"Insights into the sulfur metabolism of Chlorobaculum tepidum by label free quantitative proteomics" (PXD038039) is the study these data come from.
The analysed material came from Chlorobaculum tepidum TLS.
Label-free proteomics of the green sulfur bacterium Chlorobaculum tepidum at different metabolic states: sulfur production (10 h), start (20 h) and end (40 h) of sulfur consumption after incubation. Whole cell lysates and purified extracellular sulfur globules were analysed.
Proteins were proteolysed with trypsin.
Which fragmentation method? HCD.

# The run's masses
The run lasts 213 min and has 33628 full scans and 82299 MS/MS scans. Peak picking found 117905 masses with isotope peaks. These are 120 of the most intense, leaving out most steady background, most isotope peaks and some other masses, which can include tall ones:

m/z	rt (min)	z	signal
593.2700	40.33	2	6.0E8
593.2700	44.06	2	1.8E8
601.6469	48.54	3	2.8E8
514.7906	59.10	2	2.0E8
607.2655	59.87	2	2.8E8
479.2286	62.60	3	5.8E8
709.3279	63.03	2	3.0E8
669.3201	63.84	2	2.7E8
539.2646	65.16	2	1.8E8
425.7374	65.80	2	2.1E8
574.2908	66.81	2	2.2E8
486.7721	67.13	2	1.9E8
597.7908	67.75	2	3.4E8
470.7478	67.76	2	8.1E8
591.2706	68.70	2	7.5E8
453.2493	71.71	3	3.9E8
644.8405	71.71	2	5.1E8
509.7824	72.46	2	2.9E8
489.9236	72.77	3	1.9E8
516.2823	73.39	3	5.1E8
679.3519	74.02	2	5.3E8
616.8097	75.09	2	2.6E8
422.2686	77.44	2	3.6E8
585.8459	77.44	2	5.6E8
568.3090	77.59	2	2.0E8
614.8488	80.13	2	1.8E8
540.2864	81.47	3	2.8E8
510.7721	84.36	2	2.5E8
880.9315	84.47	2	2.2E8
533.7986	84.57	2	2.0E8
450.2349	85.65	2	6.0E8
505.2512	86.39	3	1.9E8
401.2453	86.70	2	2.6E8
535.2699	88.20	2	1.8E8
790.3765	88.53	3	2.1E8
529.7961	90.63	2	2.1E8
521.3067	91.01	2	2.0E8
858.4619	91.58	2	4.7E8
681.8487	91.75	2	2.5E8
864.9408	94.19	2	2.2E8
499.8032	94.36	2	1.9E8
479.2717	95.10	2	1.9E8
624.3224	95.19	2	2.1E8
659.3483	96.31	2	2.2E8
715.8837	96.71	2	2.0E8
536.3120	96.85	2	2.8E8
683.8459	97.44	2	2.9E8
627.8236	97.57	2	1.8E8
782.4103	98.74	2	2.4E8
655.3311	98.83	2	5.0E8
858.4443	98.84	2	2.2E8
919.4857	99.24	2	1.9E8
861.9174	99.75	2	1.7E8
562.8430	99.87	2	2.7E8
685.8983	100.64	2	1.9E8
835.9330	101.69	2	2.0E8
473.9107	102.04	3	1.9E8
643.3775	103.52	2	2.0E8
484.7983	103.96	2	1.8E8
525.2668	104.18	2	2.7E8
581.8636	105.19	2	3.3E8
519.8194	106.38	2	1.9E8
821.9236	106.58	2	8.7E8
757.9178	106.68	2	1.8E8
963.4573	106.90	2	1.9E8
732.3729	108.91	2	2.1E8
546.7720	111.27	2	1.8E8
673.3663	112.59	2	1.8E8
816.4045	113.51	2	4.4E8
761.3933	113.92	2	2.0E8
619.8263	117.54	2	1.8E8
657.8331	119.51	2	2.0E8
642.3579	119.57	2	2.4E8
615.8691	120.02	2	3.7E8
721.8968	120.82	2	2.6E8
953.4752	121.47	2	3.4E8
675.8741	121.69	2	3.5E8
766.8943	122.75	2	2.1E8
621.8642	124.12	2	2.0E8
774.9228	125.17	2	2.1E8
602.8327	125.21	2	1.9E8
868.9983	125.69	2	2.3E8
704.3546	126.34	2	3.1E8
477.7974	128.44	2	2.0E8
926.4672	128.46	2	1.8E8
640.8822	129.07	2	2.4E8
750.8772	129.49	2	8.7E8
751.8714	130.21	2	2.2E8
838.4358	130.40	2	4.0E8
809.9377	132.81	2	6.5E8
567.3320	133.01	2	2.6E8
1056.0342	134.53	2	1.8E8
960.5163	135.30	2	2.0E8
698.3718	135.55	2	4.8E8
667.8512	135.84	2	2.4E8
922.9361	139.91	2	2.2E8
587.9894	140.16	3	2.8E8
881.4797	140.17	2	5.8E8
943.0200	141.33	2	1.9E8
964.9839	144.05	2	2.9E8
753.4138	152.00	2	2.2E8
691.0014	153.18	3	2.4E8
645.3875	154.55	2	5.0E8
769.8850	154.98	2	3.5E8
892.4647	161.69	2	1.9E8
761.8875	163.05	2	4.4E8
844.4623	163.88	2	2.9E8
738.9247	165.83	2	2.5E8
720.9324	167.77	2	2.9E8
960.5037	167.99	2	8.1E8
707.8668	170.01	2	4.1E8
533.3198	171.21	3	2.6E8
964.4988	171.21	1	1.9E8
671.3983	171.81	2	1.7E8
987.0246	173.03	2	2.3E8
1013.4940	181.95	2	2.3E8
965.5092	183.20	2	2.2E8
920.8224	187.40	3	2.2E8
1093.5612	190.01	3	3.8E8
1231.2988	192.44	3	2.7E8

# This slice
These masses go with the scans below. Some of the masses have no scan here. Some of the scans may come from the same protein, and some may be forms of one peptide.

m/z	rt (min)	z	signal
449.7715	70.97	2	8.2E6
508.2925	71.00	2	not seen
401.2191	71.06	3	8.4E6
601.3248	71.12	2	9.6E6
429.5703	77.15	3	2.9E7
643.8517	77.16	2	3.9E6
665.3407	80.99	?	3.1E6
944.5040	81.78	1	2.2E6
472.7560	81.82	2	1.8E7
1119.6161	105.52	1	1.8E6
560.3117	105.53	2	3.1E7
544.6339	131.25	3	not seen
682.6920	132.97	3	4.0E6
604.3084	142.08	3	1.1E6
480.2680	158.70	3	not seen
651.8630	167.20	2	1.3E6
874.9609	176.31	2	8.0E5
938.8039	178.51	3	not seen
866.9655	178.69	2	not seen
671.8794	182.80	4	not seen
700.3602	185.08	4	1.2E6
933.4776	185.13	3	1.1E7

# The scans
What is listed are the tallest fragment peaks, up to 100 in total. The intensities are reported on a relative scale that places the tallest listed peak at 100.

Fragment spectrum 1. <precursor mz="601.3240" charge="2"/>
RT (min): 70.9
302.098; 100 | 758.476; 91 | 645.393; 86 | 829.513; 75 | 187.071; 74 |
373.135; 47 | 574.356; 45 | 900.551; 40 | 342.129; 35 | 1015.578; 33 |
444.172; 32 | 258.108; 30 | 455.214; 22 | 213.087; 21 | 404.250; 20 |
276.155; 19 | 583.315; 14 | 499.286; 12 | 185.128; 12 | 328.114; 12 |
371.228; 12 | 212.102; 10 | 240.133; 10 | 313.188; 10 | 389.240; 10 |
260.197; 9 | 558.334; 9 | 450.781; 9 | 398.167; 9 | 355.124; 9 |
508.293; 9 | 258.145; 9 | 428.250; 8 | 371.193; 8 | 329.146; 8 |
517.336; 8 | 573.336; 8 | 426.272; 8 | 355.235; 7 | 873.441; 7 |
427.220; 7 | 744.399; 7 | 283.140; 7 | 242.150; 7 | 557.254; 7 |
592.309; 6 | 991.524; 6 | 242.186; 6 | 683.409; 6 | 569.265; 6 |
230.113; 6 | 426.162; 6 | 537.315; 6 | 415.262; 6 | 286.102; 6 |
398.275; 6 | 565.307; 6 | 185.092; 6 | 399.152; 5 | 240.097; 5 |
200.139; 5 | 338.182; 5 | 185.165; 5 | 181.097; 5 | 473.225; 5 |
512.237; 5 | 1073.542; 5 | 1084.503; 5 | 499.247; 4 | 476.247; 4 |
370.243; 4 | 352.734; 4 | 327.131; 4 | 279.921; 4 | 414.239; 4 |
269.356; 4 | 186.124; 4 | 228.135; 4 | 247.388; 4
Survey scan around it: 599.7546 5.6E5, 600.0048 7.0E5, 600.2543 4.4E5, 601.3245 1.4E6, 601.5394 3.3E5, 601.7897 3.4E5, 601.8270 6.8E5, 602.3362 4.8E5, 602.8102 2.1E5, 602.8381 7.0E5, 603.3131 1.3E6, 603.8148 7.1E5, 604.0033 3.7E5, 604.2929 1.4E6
Best match: DADAALAGLKEK (99%)
Protein: Probable chaperone protein ClpB 1 (clpB1, Q8KG79)
Fragment ions: 276.16 [y2], 404.25 [y3], 517.34 [y4], 574.36 [y5], 645.39 [y6], 758.48 [y7], 829.51 [y8], 415.26 [y8 2+], 900.55 [y9], 450.78 [y9 2+], 1015.58 [y10], 508.29 [y10 2+], 187.07 [b2], 302.10 [b3], 373.14 [b4], 444.17 [b5], 557.25 [b6], 258.15 [y2-H2O], 371.23 [y7-NH3 2+], 499.29 [y10-H2O 2+], 355.12 [b4-H2O], 426.16 [b5-H2O], 185.13 [internal AL], 242.15 [internal LAG], 242.19 [internal LK], 258.11 [internal ADA], 313.19 [internal ALAG], 329.15 [internal ADAA], 355.24 [internal LAGL], 370.24 [internal AGLK], 371.19 [internal DAAL], 428.25 [internal GLKE]

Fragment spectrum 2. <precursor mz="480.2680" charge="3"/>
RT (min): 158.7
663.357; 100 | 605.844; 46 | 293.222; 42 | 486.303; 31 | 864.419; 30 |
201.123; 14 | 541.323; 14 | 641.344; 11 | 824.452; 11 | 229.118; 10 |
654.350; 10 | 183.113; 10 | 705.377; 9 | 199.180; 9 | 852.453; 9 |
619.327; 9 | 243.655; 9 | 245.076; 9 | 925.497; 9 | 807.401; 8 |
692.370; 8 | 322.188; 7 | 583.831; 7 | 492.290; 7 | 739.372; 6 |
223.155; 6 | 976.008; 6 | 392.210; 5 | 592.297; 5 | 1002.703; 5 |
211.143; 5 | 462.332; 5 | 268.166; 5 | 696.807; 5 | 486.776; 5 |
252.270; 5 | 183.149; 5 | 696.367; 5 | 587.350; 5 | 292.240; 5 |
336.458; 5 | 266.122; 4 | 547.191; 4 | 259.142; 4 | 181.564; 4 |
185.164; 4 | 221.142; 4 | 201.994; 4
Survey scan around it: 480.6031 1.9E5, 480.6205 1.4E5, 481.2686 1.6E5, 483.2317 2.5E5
Best match: IDEVILFTPLTR, carrying a sodium ion in place of a proton (+21.982 Da) at an undetermined site (90%)
Protein: Probable chaperone protein ClpB 1 (clpB1, Q8KG79)
Fragment ions: 486.30 [y4], 243.66 [y4 2+], 587.35 [y5], 605.84 [y10 2+], 663.36 [y11 2+], 229.12 [b2], 592.30 [b5], 705.38 [b6], 852.45 [b7], 259.14 [y2-NH3], 654.35 [y11-H2O 2+], 201.12 [a2], 824.45 [a7], 183.15 [internal PL-CO], 211.14 [internal PL]

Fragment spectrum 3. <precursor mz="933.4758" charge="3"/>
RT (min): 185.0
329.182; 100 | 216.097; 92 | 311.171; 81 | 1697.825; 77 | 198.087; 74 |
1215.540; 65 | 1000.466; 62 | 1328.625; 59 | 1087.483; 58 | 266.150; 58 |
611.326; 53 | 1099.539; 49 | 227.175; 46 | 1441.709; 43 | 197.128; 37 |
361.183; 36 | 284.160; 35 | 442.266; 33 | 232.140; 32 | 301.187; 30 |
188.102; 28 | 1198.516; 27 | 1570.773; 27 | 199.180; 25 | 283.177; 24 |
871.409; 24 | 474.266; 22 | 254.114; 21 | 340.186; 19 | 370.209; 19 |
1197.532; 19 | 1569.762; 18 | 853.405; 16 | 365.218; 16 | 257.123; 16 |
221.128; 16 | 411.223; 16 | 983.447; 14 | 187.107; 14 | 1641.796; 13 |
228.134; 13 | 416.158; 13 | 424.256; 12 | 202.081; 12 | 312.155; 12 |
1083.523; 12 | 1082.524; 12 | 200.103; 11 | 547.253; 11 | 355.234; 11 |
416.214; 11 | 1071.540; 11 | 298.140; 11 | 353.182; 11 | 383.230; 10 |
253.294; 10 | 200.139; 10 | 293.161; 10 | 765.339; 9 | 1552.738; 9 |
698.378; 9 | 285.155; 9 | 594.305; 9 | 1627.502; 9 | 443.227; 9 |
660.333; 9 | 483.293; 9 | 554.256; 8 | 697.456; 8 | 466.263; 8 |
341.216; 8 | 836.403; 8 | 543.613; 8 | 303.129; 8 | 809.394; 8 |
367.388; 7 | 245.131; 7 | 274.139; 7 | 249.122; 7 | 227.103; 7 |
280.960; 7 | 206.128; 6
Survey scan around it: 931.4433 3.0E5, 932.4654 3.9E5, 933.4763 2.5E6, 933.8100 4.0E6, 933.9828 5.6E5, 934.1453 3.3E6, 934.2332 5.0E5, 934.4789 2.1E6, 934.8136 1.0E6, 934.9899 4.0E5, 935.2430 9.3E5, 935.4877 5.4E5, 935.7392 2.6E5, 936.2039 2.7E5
Best match: NTIIIMTSNIGAQLIQSEMEHLEGR (99%)
Protein: Probable chaperone protein ClpB 1 (clpB1, Q8KG79)
Fragment ions: 232.14 [y2], 361.18 [y3], 474.27 [y4], 611.33 [y5], 871.41 [y7], 1087.48 [y9], 1215.54 [y10], 1328.63 [y11], 1441.71 [y12], 1569.76 [y13], 1697.83 [y15], 216.10 [b2], 329.18 [b3], 442.27 [b4], 853.41 [y7-H2O], 1197.53 [y10-H2O], 1198.52 [y10-NH3], 1552.74 [y13-NH3], 198.09 [b2-H2O], 311.17 [b3-H2O], 312.16 [b3-NH3], 424.26 [b4-H2O], 188.10 [a2], 301.19 [a3], 199.18 [internal II-CO], 200.10 [internal AQ], 200.14 [internal NI-CO], 202.08 [internal SN], 227.18 [internal II], 228.13 [internal NI], 245.13 [internal IM], 257.12 [internal GAQ], 285.16 [internal NIG], 303.13 [internal TSN], 355.23 [internal QLI], 370.21 [internal IGAQ], 416.21 [internal TSNI], 483.29 [internal QLIQ], 1570.77 [y13 isotope]

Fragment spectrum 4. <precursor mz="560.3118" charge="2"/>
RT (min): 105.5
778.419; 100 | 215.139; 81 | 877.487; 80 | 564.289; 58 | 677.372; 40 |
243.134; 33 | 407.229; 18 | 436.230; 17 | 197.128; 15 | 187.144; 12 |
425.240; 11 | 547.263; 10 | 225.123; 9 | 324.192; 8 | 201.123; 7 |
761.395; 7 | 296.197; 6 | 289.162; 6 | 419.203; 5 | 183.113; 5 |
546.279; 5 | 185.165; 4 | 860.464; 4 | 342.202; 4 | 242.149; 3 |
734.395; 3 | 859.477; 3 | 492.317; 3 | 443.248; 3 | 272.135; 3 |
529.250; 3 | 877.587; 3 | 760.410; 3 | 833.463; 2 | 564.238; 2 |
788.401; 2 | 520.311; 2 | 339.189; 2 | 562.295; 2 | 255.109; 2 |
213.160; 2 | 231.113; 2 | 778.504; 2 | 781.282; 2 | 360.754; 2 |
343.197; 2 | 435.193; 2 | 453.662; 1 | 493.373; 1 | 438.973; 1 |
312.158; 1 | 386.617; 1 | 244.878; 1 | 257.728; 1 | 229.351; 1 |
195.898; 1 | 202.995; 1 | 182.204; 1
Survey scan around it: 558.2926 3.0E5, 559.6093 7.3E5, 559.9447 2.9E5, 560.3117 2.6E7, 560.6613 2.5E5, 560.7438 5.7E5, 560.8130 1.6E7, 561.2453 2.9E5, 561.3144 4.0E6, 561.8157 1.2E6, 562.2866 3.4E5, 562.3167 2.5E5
Best match: EIVTIQFNR (99%)
Protein: Probable chaperone protein ClpB 1 (clpB1, Q8KG79)
Fragment ions: 289.16 [y2], 436.23 [y3], 564.29 [y4], 677.37 [y5], 339.19 [y5 2+], 778.42 [y6], 877.49 [y7], 243.13 [b2], 342.20 [b3], 443.25 [b4], 272.14 [y2-NH3], 419.20 [y3-NH3], 546.28 [y4-H2O], 547.26 [y4-NH3], 760.41 [y6-H2O], 761.40 [y6-NH3], 859.48 [y7-H2O], 860.46 [y7-NH3], 225.12 [b2-H2O], 324.19 [b3-H2O], 425.24 [b4-H2O], 215.14 [a2], 183.11 [internal VT-H2O], 185.17 [internal IV-CO], 201.12 [internal VT], 213.16 [internal IV], 242.15 [internal IQ], 343.20 [internal TIQ]

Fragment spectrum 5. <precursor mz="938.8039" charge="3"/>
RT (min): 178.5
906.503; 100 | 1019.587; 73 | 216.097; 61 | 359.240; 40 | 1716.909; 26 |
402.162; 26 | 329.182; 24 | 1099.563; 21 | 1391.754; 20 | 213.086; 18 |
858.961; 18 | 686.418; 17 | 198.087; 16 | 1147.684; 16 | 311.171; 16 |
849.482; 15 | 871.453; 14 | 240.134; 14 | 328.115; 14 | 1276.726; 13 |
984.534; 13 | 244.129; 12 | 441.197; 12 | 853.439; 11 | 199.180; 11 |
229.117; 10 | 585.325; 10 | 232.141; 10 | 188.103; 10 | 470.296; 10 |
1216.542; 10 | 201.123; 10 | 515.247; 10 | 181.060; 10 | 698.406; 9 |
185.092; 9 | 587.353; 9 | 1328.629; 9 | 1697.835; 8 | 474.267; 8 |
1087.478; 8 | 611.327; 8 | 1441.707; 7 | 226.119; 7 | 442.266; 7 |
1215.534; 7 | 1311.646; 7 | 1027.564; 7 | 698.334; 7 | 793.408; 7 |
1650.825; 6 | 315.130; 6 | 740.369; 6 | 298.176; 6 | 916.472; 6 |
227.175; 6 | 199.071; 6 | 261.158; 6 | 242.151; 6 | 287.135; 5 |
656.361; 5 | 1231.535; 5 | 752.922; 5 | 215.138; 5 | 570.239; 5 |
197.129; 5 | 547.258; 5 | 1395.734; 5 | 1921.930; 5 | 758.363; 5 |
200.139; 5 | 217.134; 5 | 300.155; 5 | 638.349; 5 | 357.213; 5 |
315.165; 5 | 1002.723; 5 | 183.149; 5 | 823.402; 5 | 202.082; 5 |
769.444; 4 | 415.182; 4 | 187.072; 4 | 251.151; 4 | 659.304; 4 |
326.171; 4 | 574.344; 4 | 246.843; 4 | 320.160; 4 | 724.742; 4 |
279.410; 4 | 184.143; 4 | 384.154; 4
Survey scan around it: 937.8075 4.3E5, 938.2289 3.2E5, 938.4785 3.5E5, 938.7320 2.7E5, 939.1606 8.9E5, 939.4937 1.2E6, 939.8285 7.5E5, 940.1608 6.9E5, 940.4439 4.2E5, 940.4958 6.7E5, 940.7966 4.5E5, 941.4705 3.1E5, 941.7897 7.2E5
Against scan 3, the neutral mass is about 15.98 Da heavier. Shared peaks include scan 3's y2, y4, y5, y9, y10, y11, y12 and y15.
Best match: NTIIIM[Oxidation]TSNIGAQLIQSEMEHLEGR (90%)
Protein: Probable chaperone protein ClpB 1 (clpB1, Q8KG79)
Fragment ions: 232.14 [y2], 474.27 [y4], 611.33 [y5], 740.37 [y6], 1087.48 [y9], 1215.53 [y10], 1328.63 [y11], 1441.71 [y12], 1697.84 [y15], 216.10 [b2], 329.18 [b3], 442.27 [b4], 198.09 [b2-H2O], 199.07 [b2-NH3], 311.17 [b3-H2O], 1311.65 [b24-H2O 2+], 188.10 [a2], 242.15 [internal IGA], 300.16 [internal LEG], 315.17 [internal SNI], 1216.54 [y10 isotope]

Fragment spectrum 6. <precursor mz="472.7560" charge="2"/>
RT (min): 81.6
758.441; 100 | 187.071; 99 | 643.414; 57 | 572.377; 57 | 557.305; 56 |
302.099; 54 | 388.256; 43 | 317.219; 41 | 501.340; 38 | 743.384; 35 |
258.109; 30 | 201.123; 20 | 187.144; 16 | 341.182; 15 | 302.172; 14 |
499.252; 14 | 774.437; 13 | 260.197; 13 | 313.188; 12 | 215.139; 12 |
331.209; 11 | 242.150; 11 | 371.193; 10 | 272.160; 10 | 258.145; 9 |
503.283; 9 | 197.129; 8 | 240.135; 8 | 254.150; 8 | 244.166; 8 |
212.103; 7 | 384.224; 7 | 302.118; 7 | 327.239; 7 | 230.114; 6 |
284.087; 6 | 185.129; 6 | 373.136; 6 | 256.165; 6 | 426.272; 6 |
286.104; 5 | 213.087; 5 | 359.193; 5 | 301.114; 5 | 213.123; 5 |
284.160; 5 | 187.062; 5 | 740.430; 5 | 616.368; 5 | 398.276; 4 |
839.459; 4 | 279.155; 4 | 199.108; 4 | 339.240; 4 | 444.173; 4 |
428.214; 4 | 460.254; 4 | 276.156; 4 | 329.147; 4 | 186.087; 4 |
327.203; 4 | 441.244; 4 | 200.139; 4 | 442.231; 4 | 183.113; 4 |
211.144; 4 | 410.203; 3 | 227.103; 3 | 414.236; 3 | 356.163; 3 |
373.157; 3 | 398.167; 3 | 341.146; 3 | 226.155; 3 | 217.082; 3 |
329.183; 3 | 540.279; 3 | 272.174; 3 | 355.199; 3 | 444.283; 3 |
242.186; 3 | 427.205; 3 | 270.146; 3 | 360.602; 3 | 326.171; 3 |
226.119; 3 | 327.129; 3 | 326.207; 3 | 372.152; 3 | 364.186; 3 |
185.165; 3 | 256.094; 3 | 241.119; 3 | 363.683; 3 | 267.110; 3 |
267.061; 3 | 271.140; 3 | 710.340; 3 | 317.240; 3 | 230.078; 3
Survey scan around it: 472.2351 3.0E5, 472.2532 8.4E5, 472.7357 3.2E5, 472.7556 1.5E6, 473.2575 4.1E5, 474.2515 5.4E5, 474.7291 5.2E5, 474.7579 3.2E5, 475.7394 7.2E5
Compared with scan 1, the neutral mass is about 257.14 Da lighter. Shared peaks include that scan's b2, b3, b4 and b5. Shifted by that mass: scan 1's y4 to 260.20 (y2 here), y5 to 317.22 (y3 here), y6 to 388.26 (y4 here), y7 to 501.34 (y5 here), y8 to 572.38 (y6 here).
Best match: DADAALAGLK (99%)
Protein: Probable chaperone protein ClpB 1 (clpB1, Q8KG79)
Fragment ions: 260.20 [y2], 317.22 [y3], 388.26 [y4], 501.34 [y5], 572.38 [y6], 643.41 [y7], 758.44 [y8], 187.07 [b2], 302.10 [b3], 373.14 [b4], 444.17 [b5], 242.19 [y2-H2O], 740.43 [y8-H2O], 284.09 [b3-H2O], 185.13 [internal AL], 242.15 [internal LAG], 256.17 [internal AAL], 258.11 [internal ADA], 313.19 [internal ALAG], 327.20 [internal AALA], 329.15 [internal ADAA], 371.19 [internal DAAL]

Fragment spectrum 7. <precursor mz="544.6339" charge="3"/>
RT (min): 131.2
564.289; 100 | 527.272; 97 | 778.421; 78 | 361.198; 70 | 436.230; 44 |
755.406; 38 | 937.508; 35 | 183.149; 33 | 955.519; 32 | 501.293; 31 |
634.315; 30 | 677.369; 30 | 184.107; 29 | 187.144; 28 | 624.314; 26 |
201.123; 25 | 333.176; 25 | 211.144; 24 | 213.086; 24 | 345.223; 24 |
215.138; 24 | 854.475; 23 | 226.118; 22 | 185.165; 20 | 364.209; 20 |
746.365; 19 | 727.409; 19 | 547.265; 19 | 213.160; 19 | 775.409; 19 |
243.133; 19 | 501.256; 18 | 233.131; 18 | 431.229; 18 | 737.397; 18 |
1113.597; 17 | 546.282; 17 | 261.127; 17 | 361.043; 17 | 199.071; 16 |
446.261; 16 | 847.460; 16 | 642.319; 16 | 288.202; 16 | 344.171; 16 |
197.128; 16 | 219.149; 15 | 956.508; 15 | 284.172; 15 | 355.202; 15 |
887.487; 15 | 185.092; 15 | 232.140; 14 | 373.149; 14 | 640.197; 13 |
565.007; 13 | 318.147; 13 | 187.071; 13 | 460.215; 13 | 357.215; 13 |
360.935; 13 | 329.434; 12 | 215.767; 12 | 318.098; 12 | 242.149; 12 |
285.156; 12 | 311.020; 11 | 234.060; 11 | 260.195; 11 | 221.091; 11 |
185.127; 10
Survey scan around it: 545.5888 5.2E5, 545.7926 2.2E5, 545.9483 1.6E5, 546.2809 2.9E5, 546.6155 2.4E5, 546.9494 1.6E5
Against scan 4, the neutral mass is about 512.27 Da heavier. The peaks in common include scan 4's y3, y4, y5 and y6. Moved by the same mass: scan 4's b2 to 755.41 (b6 here), b3 to 854.48 (b7 here), b4 to 955.52 (b8 here).
Best match: ENLREIVTIQFNR (99%)
Protein: Probable chaperone protein ClpB 1 (clpB1, Q8KG79)
Fragment ions: 436.23 [y3], 564.29 [y4], 677.37 [y5], 778.42 [y6], 642.32 [b5], 755.41 [b6], 854.48 [b7], 955.52 [b8], 546.28 [y4-H2O], 547.27 [y4-NH3], 624.31 [b5-H2O], 737.40 [b6-H2O], 937.51 [b8-H2O], 727.41 [a6]

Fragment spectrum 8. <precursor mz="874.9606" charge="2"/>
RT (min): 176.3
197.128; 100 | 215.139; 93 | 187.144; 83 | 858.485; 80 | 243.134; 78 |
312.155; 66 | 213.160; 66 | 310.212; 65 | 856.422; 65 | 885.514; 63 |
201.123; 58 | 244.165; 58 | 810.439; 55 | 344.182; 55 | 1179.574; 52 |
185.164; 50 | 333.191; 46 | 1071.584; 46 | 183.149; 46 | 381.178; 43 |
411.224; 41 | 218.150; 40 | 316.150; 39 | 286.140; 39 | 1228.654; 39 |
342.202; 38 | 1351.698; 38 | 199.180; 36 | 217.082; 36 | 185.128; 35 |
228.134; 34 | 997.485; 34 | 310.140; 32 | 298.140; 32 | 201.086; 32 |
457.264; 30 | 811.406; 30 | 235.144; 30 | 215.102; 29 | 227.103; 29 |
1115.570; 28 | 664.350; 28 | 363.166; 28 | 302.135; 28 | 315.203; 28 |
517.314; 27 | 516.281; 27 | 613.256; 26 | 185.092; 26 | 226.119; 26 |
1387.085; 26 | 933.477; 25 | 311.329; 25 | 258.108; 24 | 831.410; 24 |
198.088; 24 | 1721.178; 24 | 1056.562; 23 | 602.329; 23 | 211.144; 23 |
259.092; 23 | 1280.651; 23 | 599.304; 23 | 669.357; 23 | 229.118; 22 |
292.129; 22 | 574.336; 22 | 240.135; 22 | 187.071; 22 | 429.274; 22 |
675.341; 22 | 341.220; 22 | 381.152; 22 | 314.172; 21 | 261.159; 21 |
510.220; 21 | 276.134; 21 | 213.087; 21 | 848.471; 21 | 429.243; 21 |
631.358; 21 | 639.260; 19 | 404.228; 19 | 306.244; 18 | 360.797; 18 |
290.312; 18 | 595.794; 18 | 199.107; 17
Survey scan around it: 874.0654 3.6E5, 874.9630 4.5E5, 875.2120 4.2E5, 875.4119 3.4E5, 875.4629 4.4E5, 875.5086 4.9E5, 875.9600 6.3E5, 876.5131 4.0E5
Best match: ITLEISDEALM[Oxidation]WLAK (99%)
Protein: Probable chaperone protein ClpB 1 (clpB1, Q8KG79)
Fragment ions: 218.15 [y2], 517.31 [y4], 664.35 [y5], 848.47 [y7], 1179.57 [y10], 215.14 [b2], 457.26 [b4], 201.12 [y2-NH3], 1115.57 [y10-CH4SO], 1228.65 [y11-CH4SO], 197.13 [b2-H2O], 310.21 [b3-H2O], 187.14 [a2], 429.27 [a4]

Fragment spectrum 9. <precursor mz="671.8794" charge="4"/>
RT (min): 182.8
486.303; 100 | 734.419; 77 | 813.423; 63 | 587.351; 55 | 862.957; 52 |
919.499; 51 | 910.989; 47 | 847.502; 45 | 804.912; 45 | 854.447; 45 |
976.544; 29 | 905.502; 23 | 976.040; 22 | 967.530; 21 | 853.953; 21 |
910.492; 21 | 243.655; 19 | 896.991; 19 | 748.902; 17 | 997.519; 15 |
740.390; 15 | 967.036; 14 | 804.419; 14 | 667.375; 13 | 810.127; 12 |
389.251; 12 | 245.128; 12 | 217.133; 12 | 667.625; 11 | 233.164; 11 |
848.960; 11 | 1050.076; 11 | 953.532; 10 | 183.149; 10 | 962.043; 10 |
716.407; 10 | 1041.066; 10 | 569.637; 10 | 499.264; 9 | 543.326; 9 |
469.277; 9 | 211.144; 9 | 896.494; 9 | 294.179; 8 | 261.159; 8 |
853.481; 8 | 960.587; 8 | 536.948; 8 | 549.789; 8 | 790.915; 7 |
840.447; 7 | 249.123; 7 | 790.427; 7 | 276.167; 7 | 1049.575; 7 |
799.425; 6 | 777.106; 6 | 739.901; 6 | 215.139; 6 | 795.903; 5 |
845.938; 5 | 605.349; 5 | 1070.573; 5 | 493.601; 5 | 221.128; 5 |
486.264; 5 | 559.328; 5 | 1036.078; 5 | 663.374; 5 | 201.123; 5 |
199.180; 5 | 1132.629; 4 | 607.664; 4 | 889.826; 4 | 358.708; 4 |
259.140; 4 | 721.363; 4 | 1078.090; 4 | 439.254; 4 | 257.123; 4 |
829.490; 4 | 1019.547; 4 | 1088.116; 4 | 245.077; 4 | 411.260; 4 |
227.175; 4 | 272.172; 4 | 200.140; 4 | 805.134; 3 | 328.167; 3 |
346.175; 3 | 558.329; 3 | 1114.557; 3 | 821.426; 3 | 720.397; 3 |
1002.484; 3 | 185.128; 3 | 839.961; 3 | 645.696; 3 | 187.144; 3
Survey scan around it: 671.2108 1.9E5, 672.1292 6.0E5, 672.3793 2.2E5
Relative to scan 2, the neutral mass is about 1245.71 Da heavier. Recurring here: that scan's y4, y4 2+ and y5.
Best match: QQVRPEFLNRIDEVILFTPLTR (99%)
Protein: Probable chaperone protein ClpB 1 (clpB1, Q8KG79)
Fragment ions: 276.17 [y2], 389.25 [y3], 486.30 [y4], 243.66 [y4 2+], 587.35 [y5], 294.18 [y5 2+], 734.42 [y6], 847.50 [y7], 960.59 [y8], 777.11 [y19 3+], 810.13 [y20 3+], 257.12 [b2], 748.90 [b12 2+], 813.42 [b13 2+], 862.96 [b14 2+], 919.50 [b15 2+], 976.04 [b16 2+], 1049.58 [b17 2+], 259.14 [y2-NH3], 469.28 [y4-NH3], 716.41 [y6-H2O], 358.71 [y6-H2O 2+], 829.49 [y7-H2O], 1078.09 [y18-H2O 2+], 721.36 [b6-NH3], 739.90 [b12-H2O 2+], 740.39 [b12-NH3 2+], 804.42 [b13-H2O 2+], 804.91 [b13-NH3 2+], 853.95 [b14-H2O 2+], 854.45 [b14-NH3 2+], 910.49 [b15-H2O 2+], 910.99 [b15-NH3 2+], 967.04 [b16-H2O 2+], 967.53 [b16-NH3 2+], 1041.07 [b17-NH3 2+], 667.38 [precursor-H2O 4+], 667.63 [precursor-NH3 4+], 183.15 [internal PL-CO], 187.14 [internal LT-CO], 199.18 [internal IL-CO], 211.14 [internal PL], 215.14 [internal LT], 221.13 [internal FT-CO], 227.18 [internal IL], 233.16 [internal FL-CO], 245.08 [internal DE], 249.12 [internal FT], 261.16 [internal FL], 328.17 [internal FTP-H2O], 346.18 [internal FTP], 499.26 [internal NRID], 976.54 [b16 2+ isotope], 1050.08 [b17 2+ isotope]

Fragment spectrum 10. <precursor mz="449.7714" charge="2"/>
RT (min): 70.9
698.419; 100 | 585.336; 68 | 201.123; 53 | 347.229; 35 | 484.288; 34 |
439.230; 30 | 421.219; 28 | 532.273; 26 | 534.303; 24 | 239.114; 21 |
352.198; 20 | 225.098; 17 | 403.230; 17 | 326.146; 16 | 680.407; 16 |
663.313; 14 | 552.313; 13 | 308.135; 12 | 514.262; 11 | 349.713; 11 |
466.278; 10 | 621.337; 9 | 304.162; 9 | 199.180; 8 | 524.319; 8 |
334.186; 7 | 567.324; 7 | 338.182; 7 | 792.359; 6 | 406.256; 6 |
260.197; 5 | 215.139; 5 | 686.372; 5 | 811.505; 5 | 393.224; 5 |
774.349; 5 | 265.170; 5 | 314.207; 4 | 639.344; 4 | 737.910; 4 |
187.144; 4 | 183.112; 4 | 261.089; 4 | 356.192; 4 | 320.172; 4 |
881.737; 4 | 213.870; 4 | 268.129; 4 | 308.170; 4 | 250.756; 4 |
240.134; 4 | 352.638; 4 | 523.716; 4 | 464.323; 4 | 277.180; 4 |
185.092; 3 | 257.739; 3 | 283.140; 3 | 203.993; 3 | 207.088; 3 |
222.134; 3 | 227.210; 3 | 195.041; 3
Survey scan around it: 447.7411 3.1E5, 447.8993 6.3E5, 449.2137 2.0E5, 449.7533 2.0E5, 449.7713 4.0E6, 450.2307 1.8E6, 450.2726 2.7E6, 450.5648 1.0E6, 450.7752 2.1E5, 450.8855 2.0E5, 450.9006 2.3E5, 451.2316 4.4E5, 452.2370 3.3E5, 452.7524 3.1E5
Best match: unknown
Part of the spectrum fits: VKESIEMEVER, charge 3, m/z 450.23; its peaks: 304.16 [y2], 403.23 [y3], 532.27 [y4], 663.31 [y5], 686.37 [b6], 792.36 [y6]

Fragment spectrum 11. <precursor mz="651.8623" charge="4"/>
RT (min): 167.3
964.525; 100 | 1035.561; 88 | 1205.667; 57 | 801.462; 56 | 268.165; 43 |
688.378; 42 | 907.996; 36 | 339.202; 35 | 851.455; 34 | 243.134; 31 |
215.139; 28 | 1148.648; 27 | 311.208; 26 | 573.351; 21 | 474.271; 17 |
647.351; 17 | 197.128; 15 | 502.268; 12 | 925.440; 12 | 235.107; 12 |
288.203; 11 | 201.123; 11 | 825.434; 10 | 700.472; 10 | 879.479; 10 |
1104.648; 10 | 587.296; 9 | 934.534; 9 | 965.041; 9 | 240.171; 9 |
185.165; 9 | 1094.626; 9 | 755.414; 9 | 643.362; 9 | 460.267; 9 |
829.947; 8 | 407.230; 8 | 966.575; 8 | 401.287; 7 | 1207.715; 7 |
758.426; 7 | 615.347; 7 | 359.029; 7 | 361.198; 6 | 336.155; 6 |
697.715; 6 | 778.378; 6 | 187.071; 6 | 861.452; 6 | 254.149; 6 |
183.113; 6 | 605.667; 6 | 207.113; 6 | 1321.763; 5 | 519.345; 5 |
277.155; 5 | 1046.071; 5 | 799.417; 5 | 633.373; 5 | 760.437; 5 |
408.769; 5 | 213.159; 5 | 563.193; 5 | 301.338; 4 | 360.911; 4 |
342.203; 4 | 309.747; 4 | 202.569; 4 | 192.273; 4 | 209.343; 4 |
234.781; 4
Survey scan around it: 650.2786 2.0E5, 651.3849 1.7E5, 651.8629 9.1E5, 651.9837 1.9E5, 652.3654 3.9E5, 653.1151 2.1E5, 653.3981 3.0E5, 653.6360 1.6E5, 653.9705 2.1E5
Best match: IEVTAYILGEGHNLQEHSIVLIR (75%)
Fragment ions: 288.20 [y2], 401.29 [y3], 700.47 [y6], 966.58 [y8], 1094.63 [y9], 1207.72 [y10], 1321.76 [y11], 758.43 [y13 2+], 851.46 [y15 2+], 908.00 [y16 2+], 605.67 [y16 3+], 643.36 [y17 3+], 1046.07 [y18 2+], 697.72 [y18 3+], 243.13 [b2], 342.20 [b3], 215.14 [a2], 647.35 [precursor-H2O 4+], 336.16 [internal TAY]

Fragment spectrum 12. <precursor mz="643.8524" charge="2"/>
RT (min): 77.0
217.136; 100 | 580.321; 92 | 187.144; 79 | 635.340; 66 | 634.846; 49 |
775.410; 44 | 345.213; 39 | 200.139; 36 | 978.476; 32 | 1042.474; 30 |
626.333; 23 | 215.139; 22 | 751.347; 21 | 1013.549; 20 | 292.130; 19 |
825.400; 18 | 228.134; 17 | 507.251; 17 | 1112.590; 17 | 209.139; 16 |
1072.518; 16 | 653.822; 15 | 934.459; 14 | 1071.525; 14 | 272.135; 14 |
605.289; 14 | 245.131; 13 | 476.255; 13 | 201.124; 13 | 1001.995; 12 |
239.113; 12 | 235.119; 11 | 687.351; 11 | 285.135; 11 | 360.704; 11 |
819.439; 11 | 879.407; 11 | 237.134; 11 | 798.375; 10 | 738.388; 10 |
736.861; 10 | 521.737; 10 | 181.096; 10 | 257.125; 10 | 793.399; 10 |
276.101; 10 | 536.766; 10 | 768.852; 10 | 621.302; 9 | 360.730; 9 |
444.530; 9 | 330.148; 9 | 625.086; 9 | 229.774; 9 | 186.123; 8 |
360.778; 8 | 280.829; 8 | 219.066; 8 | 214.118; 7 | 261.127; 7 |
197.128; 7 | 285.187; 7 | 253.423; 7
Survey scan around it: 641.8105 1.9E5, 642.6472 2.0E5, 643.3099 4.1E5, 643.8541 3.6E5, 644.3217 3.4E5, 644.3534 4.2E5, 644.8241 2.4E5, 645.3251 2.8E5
Best match: QQVRPEFLNR (90%)
Protein: Probable chaperone protein ClpB 1 (clpB1, Q8KG79)
Fragment ions: 775.41 [y6], 257.13 [b2], 738.39 [b6], 1112.59 [b9], 272.14 [y2-NH3], 1013.55 [y8-NH3], 239.11 [b2-H2O], 634.85 [precursor-H2O 2+], 635.34 [precursor-NH3 2+]
Probable second peptide in the scan: MIYQM[Oxidation]QMPTK, charge 2, m/z 643.80; its peaks: 245.13 [b2], 345.21 [y3], 476.26 [y4], 751.35 [y6], 879.41 [y7], 1042.47 [y8]

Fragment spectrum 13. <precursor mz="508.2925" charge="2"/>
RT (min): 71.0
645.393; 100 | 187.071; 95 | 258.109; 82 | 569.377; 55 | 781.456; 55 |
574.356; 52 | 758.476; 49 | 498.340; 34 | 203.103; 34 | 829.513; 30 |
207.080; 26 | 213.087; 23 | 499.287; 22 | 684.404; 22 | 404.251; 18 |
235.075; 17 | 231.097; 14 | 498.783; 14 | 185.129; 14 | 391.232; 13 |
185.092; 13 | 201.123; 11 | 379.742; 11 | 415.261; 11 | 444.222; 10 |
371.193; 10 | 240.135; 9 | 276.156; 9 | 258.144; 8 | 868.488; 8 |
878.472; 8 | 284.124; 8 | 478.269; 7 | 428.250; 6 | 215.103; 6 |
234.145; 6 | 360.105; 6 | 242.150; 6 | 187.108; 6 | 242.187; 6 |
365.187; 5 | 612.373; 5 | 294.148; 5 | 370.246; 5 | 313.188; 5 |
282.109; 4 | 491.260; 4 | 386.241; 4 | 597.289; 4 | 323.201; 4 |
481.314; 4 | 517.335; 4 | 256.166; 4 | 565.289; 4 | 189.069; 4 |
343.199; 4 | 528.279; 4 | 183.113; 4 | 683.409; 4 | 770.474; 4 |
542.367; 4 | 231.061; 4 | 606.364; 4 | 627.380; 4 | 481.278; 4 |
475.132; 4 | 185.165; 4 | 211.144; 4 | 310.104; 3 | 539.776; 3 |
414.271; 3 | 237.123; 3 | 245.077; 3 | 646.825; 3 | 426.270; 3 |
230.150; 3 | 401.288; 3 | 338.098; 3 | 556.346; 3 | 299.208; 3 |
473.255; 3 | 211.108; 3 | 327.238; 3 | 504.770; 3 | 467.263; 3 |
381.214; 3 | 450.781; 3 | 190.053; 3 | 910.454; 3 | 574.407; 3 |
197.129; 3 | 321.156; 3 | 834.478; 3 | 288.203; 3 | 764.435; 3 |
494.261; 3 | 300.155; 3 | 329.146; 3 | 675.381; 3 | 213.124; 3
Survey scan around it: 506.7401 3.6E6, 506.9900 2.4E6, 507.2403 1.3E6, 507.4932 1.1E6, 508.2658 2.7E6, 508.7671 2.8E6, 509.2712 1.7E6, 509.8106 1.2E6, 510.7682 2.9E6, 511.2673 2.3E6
Relative to scan 1, this peptide measures about 186.06 Da lighter. Recurring here: scan 1's y3, y4, y5, y6, y7, y8, y8 2+ and y9 2+. Moved by the same mass: scan 1's b5 to 258.11 (b3 here), b6 to 371.19 (b4 here).
Best match: DAALAGLKEK (99%)
Protein: Probable chaperone protein ClpB 1 (clpB1, Q8KG79)
Fragment ions: 276.16 [y2], 404.25 [y3], 517.34 [y4], 574.36 [y5], 645.39 [y6], 323.20 [y6 2+], 758.48 [y7], 379.74 [y7 2+], 829.51 [y8], 415.26 [y8 2+], 450.78 [y9 2+], 187.07 [b2], 258.11 [b3], 371.19 [b4], 258.14 [y2-H2O], 386.24 [y3-H2O], 556.35 [y5-H2O], 627.38 [y6-H2O], 343.20 [a4], 499.29 [precursor-H2O 2+], 185.13 [internal AL], 242.15 [internal LAG], 242.19 [internal LK], 256.17 [internal AAL], 299.21 [internal GLK], 313.19 [internal ALAG], 370.25 [internal AGLK], 428.25 [internal GLKE]

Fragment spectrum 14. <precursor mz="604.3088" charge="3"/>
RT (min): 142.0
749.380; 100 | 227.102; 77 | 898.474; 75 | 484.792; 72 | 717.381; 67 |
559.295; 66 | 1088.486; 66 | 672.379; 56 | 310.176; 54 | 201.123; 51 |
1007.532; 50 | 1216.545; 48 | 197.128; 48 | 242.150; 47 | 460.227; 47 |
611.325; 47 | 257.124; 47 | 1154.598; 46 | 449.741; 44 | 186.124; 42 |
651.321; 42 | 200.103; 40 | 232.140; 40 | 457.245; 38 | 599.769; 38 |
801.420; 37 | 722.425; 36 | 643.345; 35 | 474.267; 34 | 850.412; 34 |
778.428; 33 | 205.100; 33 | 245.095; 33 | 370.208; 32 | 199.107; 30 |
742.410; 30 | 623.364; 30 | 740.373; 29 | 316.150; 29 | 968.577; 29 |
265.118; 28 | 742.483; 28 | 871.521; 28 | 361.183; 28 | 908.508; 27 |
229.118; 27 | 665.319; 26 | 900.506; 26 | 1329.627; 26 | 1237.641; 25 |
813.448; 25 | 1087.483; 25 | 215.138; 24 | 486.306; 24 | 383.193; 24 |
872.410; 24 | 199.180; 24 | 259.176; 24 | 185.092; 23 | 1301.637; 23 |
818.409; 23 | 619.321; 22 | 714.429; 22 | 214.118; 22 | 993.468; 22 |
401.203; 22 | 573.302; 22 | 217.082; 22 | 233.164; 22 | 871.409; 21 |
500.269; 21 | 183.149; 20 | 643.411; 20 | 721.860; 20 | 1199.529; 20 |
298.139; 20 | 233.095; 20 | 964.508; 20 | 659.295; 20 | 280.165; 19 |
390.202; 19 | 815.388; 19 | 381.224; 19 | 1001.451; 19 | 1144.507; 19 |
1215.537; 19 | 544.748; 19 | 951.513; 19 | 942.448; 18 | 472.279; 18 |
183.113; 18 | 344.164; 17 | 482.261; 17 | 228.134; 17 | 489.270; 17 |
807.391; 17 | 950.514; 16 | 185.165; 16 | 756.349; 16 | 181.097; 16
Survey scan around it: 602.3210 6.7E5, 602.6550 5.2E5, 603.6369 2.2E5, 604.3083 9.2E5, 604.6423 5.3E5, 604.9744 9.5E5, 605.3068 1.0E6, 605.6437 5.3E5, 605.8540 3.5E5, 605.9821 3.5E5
Compared with scan 3, this peptide measures about 987.50 Da lighter. The peaks in common include that scan's y2, y3, y4, y5, y7, y9 and y10.
Best match: IGAQLIQSEMEHLEGR (90%)
Protein: Probable chaperone protein ClpB 1 (clpB1, Q8KG79)
Fragment ions: 232.14 [y2], 361.18 [y3], 181.10 [y3 2+], 474.27 [y4], 611.33 [y5], 740.37 [y6], 871.41 [y7], 1087.48 [y9], 1215.54 [y10], 242.15 [b3], 370.21 [b4], 457.25 [y4-NH3]

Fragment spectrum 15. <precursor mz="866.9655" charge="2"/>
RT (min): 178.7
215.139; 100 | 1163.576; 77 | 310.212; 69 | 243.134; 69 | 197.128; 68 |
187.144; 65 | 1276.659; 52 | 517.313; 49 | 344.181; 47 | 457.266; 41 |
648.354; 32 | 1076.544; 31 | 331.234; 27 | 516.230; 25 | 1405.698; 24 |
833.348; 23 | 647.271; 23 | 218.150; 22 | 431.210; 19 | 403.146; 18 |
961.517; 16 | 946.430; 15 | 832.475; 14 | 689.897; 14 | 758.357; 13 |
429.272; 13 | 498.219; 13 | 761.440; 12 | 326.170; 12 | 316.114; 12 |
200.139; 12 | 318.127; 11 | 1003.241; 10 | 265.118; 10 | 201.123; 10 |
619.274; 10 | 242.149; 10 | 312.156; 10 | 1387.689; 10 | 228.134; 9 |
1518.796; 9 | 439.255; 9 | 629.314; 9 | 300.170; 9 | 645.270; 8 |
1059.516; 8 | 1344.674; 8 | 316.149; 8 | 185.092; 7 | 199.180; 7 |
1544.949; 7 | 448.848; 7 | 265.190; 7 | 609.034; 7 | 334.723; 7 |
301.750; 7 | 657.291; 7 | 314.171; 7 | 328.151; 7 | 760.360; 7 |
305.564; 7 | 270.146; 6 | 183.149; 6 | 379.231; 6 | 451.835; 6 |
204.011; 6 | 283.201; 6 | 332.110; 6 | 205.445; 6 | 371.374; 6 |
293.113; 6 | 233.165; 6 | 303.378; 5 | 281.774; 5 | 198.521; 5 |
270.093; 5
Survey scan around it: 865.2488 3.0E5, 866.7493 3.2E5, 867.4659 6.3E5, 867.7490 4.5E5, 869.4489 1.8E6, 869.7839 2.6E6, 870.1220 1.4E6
Compared with scan 8, this peptide measures about 15.99 Da lighter. The peaks in common include that scan's b2, b4, y2 and y4. Shifted by that mass: scan 8's y5 to 648.35, y7 to 832.48, y10 to 1163.58.
Best match: ITLEISDEALMWLAK (99%)
Protein: Probable chaperone protein ClpB 1 (clpB1, Q8KG79)
Fragment ions: 218.15 [y2], 331.23 [y3], 517.31 [y4], 648.35 [y5], 761.44 [y6], 832.48 [y7], 961.52 [y8], 1076.54 [y9], 1163.58 [y10], 1276.66 [y11], 1405.70 [y12], 1518.80 [y13], 215.14 [b2], 457.27 [b4], 200.14 [y2-H2O], 201.12 [y2-NH3], 1059.52 [y9-NH3], 1387.69 [y12-H2O], 197.13 [b2-H2O], 310.21 [b3-H2O], 439.26 [b4-H2O], 187.14 [a2], 429.27 [a4], 243.13 [internal LE], 300.17 [internal WL], 314.17 [internal EAL], 316.11 [internal DEA], 316.15 [internal ISD], 318.13 [internal MW], 326.17 [internal TLE-H2O], 332.11 [internal SDE], 344.18 [internal TLE], 403.15 [internal SDEA], 431.21 [internal LMW]

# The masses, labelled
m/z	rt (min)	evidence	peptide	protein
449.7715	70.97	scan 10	unknown	-
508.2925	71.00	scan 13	DAALAGLKEK	clpB1
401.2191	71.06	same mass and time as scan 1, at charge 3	DADAALAGLKEK	clpB1
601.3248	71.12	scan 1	DADAALAGLKEK	clpB1
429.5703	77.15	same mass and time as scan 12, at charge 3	QQVRPEFLNR	clpB1
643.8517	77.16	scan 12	QQVRPEFLNR	clpB1
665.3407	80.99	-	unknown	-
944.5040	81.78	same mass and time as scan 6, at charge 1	DADAALAGLK	clpB1
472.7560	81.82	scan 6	DADAALAGLK	clpB1
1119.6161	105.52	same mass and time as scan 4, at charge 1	EIVTIQFNR	clpB1
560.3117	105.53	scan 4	EIVTIQFNR	clpB1
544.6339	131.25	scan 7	ENLREIVTIQFNR	clpB1
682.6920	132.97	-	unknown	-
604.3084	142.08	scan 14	IGAQLIQSEMEHLEGR	clpB1
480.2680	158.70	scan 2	IDEVILFTPLTR + a sodium ion in place of a proton (+21.982 Da) (site open)	clpB1
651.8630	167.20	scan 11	IEVTAYILGEGHNLQEHSIVLIR (uncertain)	-
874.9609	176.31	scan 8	ITLEISDEALM[Oxidation]WLAK	clpB1
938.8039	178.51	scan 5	NTIIIM[Oxidation]TSNIGAQLIQSEMEHLEGR	clpB1
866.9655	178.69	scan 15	ITLEISDEALMWLAK	clpB1
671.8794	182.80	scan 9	QQVRPEFLNRIDEVILFTPLTR	clpB1
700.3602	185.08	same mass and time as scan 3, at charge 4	NTIIIMTSNIGAQLIQSEMEHLEGR	clpB1
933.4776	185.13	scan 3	NTIIIMTSNIGAQLIQSEMEHLEGR	clpB1

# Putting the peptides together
- Scans 1, 2, 3, 4, 5, 6, 7, 8, 9, 12, 13, 14 and 15: 11 peptides of Probable chaperone protein ClpB 1 (clpB1, Q8KG79). These scans cover residues 284-320, 327-361 and 371-385 of its 438 residues.